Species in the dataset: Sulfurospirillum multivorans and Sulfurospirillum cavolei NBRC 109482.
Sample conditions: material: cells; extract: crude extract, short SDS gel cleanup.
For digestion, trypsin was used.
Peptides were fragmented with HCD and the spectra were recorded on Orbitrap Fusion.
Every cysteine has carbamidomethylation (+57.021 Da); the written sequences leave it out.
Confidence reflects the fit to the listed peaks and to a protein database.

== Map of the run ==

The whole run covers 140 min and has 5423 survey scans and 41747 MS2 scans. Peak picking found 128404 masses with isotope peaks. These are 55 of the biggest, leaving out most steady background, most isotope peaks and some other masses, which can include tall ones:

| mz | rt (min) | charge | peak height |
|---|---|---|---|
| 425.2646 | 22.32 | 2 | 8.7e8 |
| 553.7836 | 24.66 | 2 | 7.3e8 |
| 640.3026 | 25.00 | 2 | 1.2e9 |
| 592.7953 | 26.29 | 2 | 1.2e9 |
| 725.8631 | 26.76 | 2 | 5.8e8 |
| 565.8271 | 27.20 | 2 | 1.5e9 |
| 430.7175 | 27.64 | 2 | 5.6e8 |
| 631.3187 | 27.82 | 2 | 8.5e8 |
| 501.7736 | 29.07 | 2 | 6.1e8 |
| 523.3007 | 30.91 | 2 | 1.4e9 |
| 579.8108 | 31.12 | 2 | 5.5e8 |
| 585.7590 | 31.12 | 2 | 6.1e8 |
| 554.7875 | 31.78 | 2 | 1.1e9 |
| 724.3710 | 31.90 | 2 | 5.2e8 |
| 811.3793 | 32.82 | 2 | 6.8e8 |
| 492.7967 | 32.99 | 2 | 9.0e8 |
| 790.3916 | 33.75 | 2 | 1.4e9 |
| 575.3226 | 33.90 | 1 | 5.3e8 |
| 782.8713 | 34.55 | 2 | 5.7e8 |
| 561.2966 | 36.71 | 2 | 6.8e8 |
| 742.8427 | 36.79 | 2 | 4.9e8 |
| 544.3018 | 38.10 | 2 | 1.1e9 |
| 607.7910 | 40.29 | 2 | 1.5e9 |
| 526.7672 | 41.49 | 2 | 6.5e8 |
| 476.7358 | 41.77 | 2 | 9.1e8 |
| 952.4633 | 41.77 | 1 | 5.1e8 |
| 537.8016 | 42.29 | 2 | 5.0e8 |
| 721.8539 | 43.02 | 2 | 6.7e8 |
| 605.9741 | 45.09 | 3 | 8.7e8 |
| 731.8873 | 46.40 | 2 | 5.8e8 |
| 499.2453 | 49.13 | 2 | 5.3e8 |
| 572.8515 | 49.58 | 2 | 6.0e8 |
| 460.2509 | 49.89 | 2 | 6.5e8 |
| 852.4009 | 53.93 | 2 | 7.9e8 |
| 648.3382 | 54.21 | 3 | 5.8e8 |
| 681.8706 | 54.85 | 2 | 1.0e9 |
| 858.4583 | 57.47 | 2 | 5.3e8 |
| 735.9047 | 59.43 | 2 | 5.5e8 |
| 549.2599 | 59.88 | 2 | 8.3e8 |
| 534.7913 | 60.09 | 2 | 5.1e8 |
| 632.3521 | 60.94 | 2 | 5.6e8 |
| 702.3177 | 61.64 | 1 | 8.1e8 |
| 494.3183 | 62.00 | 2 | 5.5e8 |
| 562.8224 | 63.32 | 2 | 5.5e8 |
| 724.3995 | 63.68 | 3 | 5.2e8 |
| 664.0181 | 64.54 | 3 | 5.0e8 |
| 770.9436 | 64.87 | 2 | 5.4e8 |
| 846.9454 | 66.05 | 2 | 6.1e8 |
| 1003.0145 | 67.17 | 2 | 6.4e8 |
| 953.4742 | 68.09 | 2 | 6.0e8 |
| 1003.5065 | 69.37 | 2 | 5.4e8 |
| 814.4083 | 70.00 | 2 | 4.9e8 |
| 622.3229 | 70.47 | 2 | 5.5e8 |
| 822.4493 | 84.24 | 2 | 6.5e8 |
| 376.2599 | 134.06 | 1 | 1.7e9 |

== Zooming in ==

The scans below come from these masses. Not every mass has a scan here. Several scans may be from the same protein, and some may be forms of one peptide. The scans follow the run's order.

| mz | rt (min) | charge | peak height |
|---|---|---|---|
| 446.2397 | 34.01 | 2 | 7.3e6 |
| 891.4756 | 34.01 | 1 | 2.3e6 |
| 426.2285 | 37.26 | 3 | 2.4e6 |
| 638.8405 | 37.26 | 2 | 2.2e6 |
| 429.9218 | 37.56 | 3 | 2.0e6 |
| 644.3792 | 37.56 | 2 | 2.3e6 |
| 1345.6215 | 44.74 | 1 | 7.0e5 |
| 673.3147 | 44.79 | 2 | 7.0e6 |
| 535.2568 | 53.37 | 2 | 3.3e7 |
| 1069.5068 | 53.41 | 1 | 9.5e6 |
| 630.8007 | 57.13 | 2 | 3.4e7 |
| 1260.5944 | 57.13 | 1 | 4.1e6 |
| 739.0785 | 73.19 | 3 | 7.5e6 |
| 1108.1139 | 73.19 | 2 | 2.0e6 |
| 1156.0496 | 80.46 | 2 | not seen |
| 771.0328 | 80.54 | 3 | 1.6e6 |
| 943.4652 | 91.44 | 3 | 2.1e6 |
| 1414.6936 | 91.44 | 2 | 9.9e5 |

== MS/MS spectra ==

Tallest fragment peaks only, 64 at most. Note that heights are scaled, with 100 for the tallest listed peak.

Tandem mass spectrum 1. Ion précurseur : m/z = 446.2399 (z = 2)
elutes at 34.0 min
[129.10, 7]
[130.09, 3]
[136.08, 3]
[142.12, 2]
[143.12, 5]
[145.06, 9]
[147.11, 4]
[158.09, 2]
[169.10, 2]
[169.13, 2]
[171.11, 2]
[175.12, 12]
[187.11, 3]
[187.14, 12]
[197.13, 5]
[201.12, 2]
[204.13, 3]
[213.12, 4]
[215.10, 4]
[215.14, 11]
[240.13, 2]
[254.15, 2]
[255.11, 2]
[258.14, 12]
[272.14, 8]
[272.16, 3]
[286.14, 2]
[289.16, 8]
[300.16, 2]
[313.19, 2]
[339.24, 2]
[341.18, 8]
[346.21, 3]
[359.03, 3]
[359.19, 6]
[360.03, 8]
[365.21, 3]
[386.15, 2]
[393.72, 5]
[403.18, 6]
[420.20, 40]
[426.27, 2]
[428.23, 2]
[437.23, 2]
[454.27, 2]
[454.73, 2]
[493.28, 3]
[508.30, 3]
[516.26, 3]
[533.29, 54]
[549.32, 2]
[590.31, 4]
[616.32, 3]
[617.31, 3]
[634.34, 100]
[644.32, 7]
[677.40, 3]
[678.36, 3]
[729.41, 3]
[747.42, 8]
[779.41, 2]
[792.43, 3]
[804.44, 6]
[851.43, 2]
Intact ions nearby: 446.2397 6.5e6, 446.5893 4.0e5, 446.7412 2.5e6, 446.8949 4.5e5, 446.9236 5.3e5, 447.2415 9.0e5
Possible identities:
- SGLTLMNR (confidence 99%)
Ion assignments:
143.12: internal GL-CO
145.06: b2
158.09: y1-NH3
171.11: internal GL
175.12: y1
187.14: internal LT-CO
197.13: internal LT-H2O
215.14: internal LT
240.13: b3-H2O
254.15: internal GLT-H2O
258.14: b3
272.14: y2-NH3
272.16: internal GLT
289.16: y2
341.18: b4-H2O
359.19: b4
365.21: y6-H2O(2+)
393.72: y7-H2O(2+)
403.18: y3-NH3
420.20: y3
437.23: p-H2O(2+)
454.27: b5-H2O
516.26: y4-NH3
533.29: y4
616.32: y5-H2O
617.31: y5-NH3
634.34: y5
729.41: y6-H2O
747.42: y6
804.44: y7

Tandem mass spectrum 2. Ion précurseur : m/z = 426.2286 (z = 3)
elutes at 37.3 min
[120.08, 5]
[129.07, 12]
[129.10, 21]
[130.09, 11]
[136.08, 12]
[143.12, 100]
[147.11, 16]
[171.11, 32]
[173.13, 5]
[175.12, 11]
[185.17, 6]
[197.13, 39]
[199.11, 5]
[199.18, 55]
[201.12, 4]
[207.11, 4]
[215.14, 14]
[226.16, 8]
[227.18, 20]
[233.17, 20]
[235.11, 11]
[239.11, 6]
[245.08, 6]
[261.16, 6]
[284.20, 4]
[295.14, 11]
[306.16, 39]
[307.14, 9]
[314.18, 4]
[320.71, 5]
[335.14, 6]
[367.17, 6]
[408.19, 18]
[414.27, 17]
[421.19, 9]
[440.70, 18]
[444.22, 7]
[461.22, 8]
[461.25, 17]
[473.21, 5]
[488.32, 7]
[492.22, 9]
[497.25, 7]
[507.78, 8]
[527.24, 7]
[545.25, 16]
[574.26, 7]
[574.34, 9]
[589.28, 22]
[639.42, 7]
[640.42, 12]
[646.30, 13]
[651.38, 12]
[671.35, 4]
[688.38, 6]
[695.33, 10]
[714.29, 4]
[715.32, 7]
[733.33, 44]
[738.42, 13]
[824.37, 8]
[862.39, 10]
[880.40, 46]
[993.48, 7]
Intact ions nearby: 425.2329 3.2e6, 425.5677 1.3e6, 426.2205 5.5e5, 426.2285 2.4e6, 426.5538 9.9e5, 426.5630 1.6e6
Possible identities:
- AVLLFSTHTCK (confidence 99%)
Ion assignments:
120.08: Imm-F
129.10: y1-H2O
130.09: y1-NH3
143.12: a2
147.11: y1
171.11: b2
199.18: internal LL-CO
207.11: internal FS-CO
227.18: internal LL
233.17: internal LF-CO
235.11: internal FS
239.11: internal TH
261.16: internal LF
284.20: b3
307.14: y2
367.17: y6(2+)
408.19: y3
440.70: y7(2+)
473.21: internal FSTH
497.25: y8(2+)
527.24: y4-H2O
545.25: y4
646.30: y5
715.32: y6-H2O
733.33: y6
862.39: y7-H2O
880.40: y7
993.48: y8
Another precursor seems to contribute: KGQFLNPADMR [z=3] - y1 175.12, y2 306.16, b3 314.18, y3 421.19, b4 461.25, y4 492.22, b5 574.34, y5 589.28, b6 688.38

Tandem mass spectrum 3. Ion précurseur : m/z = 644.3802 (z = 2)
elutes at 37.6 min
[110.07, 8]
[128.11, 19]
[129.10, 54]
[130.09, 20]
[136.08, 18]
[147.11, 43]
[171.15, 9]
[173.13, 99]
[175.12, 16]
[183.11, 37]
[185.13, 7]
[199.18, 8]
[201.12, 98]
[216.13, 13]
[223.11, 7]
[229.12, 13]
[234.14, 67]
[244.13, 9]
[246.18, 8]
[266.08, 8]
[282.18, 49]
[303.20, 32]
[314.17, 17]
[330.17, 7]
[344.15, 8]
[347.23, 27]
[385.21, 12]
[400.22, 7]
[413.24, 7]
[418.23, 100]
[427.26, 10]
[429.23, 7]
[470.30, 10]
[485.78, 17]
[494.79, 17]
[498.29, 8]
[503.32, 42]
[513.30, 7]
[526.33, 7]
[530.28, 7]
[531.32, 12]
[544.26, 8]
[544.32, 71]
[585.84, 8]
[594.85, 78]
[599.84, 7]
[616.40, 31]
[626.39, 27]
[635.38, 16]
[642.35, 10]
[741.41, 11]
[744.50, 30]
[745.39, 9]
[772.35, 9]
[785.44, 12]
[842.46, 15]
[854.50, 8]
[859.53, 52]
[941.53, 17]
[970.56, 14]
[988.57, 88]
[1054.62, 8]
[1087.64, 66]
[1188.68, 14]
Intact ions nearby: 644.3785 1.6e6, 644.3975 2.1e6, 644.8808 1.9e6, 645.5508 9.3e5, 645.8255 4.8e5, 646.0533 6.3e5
Possible identities:
- VTVEDKIGVLSK (confidence 99%)
Ion assignments:
129.10: y1-H2O
130.09: y1-NH3
147.11: y1
173.13: a2
183.11: b2-H2O
201.12: b2
216.13: y2-H2O
229.12: internal VE
234.14: y2
244.13: internal DK
282.18: b3-H2O
330.17: internal TVE
344.15: internal VED
347.23: y3
429.23: b4
485.78: y9-H2O(2+)
494.79: y9(2+)
503.32: y5
544.26: b5
544.32: y10(2+)
585.84: y11-H2O(2+)
594.85: y11(2+)
616.40: y6
635.38: p-H2O(2+)
744.50: y7
785.44: b7
842.46: b8
859.53: y8
941.53: b9
970.56: y9-H2O
988.57: y9
1054.62: b10
1087.64: y10
1188.68: y11

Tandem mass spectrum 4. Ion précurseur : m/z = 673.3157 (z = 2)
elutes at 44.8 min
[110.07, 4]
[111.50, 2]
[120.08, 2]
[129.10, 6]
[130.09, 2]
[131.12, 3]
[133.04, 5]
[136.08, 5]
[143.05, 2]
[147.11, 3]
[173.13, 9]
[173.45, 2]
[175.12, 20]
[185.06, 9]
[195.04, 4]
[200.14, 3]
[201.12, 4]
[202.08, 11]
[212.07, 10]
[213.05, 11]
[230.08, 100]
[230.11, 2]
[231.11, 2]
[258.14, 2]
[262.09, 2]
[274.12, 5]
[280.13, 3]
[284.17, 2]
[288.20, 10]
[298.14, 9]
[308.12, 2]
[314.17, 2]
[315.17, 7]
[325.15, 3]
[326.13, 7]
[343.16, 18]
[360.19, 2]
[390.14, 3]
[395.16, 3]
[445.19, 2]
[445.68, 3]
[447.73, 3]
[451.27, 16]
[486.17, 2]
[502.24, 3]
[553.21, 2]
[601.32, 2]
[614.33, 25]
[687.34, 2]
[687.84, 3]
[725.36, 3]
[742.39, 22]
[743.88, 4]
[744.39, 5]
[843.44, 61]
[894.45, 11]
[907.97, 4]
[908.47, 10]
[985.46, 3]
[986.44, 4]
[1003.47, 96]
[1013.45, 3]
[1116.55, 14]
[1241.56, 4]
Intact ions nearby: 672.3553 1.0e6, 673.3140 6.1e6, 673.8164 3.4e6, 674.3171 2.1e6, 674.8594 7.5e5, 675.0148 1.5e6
Possible identities:
- DNICTQYYIR (confidence 99%)
Ion assignments:
133.04: Imm-C(cam)
136.08: Imm-Y
175.12: y1
202.08: a2
212.07: b2-H2O
213.05: b2-NH3
230.08: b2
230.11: internal TQ
262.09: internal CT
274.12: internal IC
288.20: y2
315.17: a3
325.15: b3-H2O
326.13: b3-NH3
343.16: b3
390.14: internal CTQ
451.27: y3
486.17: b4-NH3
502.24: y7(2+)
553.21: internal CTQY
614.33: y4
725.36: y5-NH3
742.39: y5
843.44: y6
985.46: y7-H2O
986.44: y7-NH3
1003.47: y7
1116.55: y8

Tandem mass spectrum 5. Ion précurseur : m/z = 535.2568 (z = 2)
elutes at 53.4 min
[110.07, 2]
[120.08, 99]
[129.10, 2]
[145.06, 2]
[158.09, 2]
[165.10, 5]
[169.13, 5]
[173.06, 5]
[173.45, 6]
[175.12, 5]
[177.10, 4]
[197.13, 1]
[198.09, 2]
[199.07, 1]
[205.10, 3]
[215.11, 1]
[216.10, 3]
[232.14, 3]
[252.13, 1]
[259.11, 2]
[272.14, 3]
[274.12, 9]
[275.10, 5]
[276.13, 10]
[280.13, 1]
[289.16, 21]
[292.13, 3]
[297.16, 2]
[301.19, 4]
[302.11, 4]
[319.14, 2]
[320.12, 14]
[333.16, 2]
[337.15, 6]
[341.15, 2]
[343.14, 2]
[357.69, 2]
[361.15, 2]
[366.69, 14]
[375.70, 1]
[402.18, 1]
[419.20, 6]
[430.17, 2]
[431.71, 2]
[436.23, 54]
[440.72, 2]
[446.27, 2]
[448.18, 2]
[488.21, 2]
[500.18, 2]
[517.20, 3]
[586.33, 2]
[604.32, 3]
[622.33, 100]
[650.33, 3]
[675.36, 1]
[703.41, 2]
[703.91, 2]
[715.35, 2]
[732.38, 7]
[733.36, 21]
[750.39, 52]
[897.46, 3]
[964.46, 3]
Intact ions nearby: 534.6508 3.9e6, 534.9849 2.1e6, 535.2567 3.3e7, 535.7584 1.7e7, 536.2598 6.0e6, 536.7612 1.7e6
Possible identities:
- DGFQSVFGGR (confidence 99%)
Ion assignments:
120.08: Imm-F
145.06: a2
158.09: y1-NH3
173.06: b2
175.12: y1
177.10: internal GF-CO
198.09: internal QS-H2O
205.10: internal GF
215.11: y2-NH3
216.10: internal QS
232.14: y2
272.14: y3-NH3
276.13: internal FQ
289.16: y3
292.13: a3
302.11: b3-H2O
320.12: b3
333.16: internal GFQ
366.69: y7-H2O(2+)
375.70: y7(2+)
419.20: y4-NH3
430.17: b4-H2O
436.23: y4
440.72: y8-NH3(2+)
448.18: b4
517.20: b5-H2O
604.32: y6-H2O
622.33: y6
732.38: y7-H2O
733.36: y7-NH3
750.39: y7
897.46: y8

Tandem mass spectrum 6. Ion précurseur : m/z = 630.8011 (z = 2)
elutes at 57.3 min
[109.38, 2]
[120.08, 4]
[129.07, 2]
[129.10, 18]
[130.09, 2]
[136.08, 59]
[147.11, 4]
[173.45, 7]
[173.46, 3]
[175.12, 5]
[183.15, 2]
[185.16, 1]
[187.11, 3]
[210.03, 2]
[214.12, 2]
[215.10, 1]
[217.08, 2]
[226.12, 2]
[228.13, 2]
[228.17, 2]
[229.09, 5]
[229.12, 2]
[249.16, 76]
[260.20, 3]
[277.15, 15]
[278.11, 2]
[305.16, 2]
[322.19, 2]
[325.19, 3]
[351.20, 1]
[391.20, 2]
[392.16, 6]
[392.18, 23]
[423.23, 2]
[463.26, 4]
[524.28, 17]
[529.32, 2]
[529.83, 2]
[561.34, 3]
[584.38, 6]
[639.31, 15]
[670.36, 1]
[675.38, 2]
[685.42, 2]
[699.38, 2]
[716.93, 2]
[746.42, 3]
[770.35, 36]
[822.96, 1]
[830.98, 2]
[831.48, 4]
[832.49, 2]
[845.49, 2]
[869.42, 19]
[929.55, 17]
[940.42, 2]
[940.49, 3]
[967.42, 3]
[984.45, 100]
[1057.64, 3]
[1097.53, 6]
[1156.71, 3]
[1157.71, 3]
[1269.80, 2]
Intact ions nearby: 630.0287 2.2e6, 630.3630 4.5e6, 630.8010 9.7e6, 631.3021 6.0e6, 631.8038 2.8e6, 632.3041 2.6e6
Possible identities:
- YIDVMDTTFR (confidence 99%)
Ion assignments:
120.08: Imm-F
136.08: Imm-Y
175.12: y1
187.11: internal DV-CO
215.10: internal DV
217.08: internal DT
229.12: internal ID
249.16: a2
277.15: b2
305.16: y2-NH3
322.19: y2
392.18: b3
423.23: y3
524.28: y4
639.31: y5
770.35: y6
869.42: y7
967.42: y8-NH3
984.45: y8
1097.53: y9
Another precursor seems to contribute: AGVNNYIVKPFTPQVLK [z=3] - b2 129.07, y1 147.11, b3 228.13, y2 260.20, y5 584.38, y6 685.42, y7 832.49, y8 929.55, y9 1057.64, y10 1156.71, y11 1269.80

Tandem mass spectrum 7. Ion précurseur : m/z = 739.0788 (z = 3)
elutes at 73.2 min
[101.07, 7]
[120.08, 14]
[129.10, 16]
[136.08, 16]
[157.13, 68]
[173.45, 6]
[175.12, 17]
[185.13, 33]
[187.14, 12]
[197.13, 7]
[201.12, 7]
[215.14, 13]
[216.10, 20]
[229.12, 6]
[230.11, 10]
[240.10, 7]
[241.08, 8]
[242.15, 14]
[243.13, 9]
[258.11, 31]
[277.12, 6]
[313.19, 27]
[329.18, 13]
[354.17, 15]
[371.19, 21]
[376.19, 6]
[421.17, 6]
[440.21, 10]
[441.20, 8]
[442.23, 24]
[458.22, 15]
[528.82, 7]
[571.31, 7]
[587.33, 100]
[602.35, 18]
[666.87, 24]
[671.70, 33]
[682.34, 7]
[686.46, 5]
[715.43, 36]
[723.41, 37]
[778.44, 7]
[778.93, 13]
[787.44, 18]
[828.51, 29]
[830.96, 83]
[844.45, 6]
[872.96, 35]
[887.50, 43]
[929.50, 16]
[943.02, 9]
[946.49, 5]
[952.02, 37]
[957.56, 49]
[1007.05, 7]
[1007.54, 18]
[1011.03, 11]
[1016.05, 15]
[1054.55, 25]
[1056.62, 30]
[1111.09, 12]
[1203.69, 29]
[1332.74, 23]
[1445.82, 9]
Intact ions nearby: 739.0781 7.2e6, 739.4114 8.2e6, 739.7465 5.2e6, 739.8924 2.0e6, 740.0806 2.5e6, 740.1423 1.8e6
Possible identities:
- ALQELSQLEFVELKPAMIR (confidence 99%)
Ion assignments:
101.07: Imm-Q
120.08: Imm-F
157.13: a2
175.12: y1
185.13: b2
201.12: internal LS
215.14: internal EL-CO
216.10: internal SQ
229.12: internal VE
230.11: internal QE-CO
240.10: internal QE-H2O
242.15: internal LQ
243.13: internal EL
258.11: internal QE
277.12: internal EF
313.19: b3
329.18: internal LSQ
371.19: internal LQE
376.19: internal EFV
442.23: b4
458.22: internal QELS
528.82: y9(2+)
587.33: y5
602.35: y10(2+)
666.87: y11(2+)
715.43: y6
723.41: y12(2+)
778.44: y13-H2O(2+)
778.93: y13-NH3(2+)
787.44: y13(2+)
828.51: y7
830.96: y14(2+)
887.50: y15(2+)
943.02: y16-H2O(2+)
952.02: y16(2+)
957.56: y8
1007.05: y17-H2O(2+)
1007.54: y17-NH3(2+)
1016.05: y17(2+)
1056.62: y9
1203.69: y10
1332.74: y11
1445.82: y12

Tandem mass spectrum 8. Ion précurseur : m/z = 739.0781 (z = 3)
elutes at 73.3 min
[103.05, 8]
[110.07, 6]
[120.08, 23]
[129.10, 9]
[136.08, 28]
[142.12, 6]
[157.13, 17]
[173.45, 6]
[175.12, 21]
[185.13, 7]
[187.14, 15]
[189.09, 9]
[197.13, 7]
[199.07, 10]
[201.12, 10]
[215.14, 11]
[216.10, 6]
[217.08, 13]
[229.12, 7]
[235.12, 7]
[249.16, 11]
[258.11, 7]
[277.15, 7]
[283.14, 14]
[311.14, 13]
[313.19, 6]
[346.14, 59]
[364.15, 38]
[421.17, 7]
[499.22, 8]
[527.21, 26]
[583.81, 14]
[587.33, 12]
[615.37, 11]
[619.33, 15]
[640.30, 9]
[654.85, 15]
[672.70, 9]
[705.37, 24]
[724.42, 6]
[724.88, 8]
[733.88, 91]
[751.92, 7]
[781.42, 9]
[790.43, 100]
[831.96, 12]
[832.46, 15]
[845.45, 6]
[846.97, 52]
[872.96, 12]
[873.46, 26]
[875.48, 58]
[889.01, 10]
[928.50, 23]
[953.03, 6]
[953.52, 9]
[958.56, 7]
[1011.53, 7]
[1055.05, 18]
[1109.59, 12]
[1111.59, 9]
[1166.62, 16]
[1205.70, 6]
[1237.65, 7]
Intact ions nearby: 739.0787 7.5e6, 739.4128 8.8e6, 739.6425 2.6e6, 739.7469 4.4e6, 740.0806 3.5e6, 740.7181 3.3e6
The same precursor as scan 7 and at about the same time. Shared peaks include scan 7's b2, b3, y1 and y5.
Possible identities:
- ALQELSQLEFVELKPAMIR (confidence 60%)
Ion assignments:
120.08: Imm-F
157.13: a2
175.12: y1
185.13: b2
313.19: b3
587.33: y5

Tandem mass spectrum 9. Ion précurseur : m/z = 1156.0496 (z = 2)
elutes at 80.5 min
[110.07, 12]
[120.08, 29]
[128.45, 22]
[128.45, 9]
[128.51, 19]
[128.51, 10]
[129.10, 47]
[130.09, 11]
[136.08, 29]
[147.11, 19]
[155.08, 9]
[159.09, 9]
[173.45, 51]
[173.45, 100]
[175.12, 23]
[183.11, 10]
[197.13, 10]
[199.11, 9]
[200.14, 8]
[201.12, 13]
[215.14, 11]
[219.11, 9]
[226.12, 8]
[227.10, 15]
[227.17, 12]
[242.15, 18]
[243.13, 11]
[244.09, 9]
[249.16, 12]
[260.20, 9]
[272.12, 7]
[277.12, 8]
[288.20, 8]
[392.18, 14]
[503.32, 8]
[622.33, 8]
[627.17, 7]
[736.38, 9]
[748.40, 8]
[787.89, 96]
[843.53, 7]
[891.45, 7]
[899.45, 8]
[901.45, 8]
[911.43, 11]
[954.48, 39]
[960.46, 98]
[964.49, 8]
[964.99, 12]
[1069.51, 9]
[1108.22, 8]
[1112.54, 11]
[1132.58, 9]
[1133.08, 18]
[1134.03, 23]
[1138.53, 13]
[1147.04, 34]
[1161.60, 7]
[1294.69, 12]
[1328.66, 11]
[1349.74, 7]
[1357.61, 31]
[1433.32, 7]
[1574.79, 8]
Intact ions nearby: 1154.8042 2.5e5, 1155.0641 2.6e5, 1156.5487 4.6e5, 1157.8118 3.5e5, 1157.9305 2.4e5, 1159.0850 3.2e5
Possible identities:
- YIDVMDTTFRDGFQSVFGGR (confidence 90%)
Ion assignments:
120.08: Imm-F
136.08: Imm-Y
175.12: y1
249.16: a2
392.18: b3
622.33: y6
787.89: y14(2+)
954.48: y9
960.46: y17(2+)
1069.51: y10
1147.04: p-H2O(2+)
1357.61: b11

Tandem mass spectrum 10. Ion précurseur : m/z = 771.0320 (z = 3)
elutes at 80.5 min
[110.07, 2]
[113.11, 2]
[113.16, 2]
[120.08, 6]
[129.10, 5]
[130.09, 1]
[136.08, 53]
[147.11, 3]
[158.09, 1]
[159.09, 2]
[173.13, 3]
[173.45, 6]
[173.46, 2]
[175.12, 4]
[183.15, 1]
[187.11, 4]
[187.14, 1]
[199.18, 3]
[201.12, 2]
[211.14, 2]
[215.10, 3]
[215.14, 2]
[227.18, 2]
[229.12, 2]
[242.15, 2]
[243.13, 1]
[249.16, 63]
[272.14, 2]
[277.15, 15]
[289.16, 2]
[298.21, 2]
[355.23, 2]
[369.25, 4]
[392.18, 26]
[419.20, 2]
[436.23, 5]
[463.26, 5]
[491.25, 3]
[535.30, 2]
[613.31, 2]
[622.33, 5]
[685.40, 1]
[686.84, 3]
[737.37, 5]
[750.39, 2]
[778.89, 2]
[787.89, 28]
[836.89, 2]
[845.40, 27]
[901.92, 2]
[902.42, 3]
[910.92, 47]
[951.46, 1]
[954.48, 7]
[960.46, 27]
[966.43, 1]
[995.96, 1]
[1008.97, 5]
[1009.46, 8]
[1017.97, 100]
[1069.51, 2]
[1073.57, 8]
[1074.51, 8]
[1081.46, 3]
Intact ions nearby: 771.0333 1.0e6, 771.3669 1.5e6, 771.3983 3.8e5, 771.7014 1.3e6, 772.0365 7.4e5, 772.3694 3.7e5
Same neutral mass as scan 9, in a different charge state and at about the same time. The peaks in common include that scan's b3, y1, y6, y9, y10, y14(2+) and y17(2+).
Possible identities:
- YIDVMDTTFRDGFQSVFGGR (confidence 99%)
Ion assignments:
120.08: Imm-F
136.08: Imm-Y
158.09: y1-NH3
175.12: y1
187.11: internal SV
201.12: internal ID-CO
215.10: internal DV
229.12: internal ID
249.16: a2
272.14: y3-NH3
277.15: b2
289.16: y3
392.18: b3
419.20: y4-NH3
436.23: y4
463.26: a4
491.25: b4
535.30: y5
613.31: y11(2+)
622.33: y6
686.84: y12(2+)
737.37: y13(2+)
750.39: y7
778.89: y14-H2O(2+)
787.89: y14(2+)
836.89: y15-NH3(2+)
845.40: y15(2+)
901.92: y16-H2O(2+)
902.42: y16-NH3(2+)
910.92: y16(2+)
951.46: y17-H2O(2+)
954.48: y9
960.46: y17(2+)
1008.97: y18-H2O(2+)
1009.46: y18-NH3(2+)
1017.97: y18(2+)
1069.51: y10
1074.51: y19(2+)

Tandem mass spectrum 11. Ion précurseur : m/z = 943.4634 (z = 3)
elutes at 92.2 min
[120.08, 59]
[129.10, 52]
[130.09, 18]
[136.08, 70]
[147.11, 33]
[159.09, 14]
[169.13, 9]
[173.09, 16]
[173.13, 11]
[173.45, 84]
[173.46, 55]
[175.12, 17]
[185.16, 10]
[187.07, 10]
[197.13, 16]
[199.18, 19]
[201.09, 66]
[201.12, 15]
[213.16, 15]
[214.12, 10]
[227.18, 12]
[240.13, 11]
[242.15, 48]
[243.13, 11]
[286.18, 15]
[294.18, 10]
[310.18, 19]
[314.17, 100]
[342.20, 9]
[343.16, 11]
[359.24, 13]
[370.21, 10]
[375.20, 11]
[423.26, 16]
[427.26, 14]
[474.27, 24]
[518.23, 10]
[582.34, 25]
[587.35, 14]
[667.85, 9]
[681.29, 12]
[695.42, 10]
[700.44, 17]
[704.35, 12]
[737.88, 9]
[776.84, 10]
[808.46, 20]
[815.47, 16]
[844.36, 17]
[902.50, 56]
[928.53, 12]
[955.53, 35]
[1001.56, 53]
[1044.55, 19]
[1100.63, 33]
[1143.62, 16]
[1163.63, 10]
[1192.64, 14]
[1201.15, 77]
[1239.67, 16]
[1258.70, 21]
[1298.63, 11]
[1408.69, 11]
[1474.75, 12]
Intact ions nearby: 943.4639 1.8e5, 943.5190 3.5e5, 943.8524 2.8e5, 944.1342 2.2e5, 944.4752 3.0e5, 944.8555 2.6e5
Possible identities:
- VGETMYYGPGAGGSATASAVVSDLIDIAR (confidence 90%)
Ion assignments:
129.10: a2
136.08: Imm-Y
175.12: y1
286.18: internal VVS
294.18: y5(2+)
342.20: internal DLI
359.24: y3
474.27: y4
518.23: b5
587.35: y5
681.29: b6
700.44: y6
815.47: y7
844.36: b7
902.50: y8
1001.56: y9
1100.63: y10
1258.70: y12

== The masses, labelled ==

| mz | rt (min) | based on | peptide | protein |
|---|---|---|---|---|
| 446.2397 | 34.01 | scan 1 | SGLTLMNR | hom |
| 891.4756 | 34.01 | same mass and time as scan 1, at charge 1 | SGLTLMNR | hom |
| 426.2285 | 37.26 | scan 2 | AVLLFSTHTCK | hom |
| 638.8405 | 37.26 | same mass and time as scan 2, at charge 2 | AVLLFSTHTCK | hom |
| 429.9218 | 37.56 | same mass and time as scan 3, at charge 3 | VTVEDKIGVLSK | hom |
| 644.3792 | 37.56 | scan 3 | VTVEDKIGVLSK | hom |
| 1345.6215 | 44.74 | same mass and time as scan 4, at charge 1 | DNICTQYYIR | hom |
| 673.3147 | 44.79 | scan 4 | DNICTQYYIR | hom |
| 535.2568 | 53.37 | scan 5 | DGFQSVFGGR | Oxaloacetate decarboxylase alpha chain (A0AA86E1R8) |
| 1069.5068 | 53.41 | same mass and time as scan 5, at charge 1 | DGFQSVFGGR | Oxaloacetate decarboxylase alpha chain (A0AA86E1R8) |
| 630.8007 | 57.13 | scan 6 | YIDVMDTTFR | Oxaloacetate decarboxylase alpha chain (A0AA86E1R8) |
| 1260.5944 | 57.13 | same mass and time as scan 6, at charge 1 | YIDVMDTTFR | Oxaloacetate decarboxylase alpha chain (A0AA86E1R8) |
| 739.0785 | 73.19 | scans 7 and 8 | ALQELSQLEFVELKPAMIR | hom |
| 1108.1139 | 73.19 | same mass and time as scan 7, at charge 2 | ALQELSQLEFVELKPAMIR | hom |
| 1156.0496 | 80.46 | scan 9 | YIDVMDTTFRDGFQSVFGGR | Oxaloacetate decarboxylase alpha chain (A0AA86E1R8) |
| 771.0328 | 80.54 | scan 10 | YIDVMDTTFRDGFQSVFGGR | Oxaloacetate decarboxylase alpha chain (A0AA86E1R8) |
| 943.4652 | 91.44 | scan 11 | VGETMYYGPGAGGSATASAVVSDLIDIAR | hom |
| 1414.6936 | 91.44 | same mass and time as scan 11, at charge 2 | VGETMYYGPGAGGSATASAVVSDLIDIAR | hom |

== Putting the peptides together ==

- Scans 1, 2, 3, 4, 7 and 11: 6 peptides of Homoserine dehydrogenase (hom, A0AA86AKZ4). These scans cover residues 284-312, 329-358, 385-395 and 402-420 of its 423 residues. Scan 8 may belong here too.
- Scans 5, 6, 9 and 10: 3 peptides of Oxaloacetate decarboxylase alpha chain (SMUL_0789, A0AA86E1R8). These scans cover residues 5-24 of its 604 residues.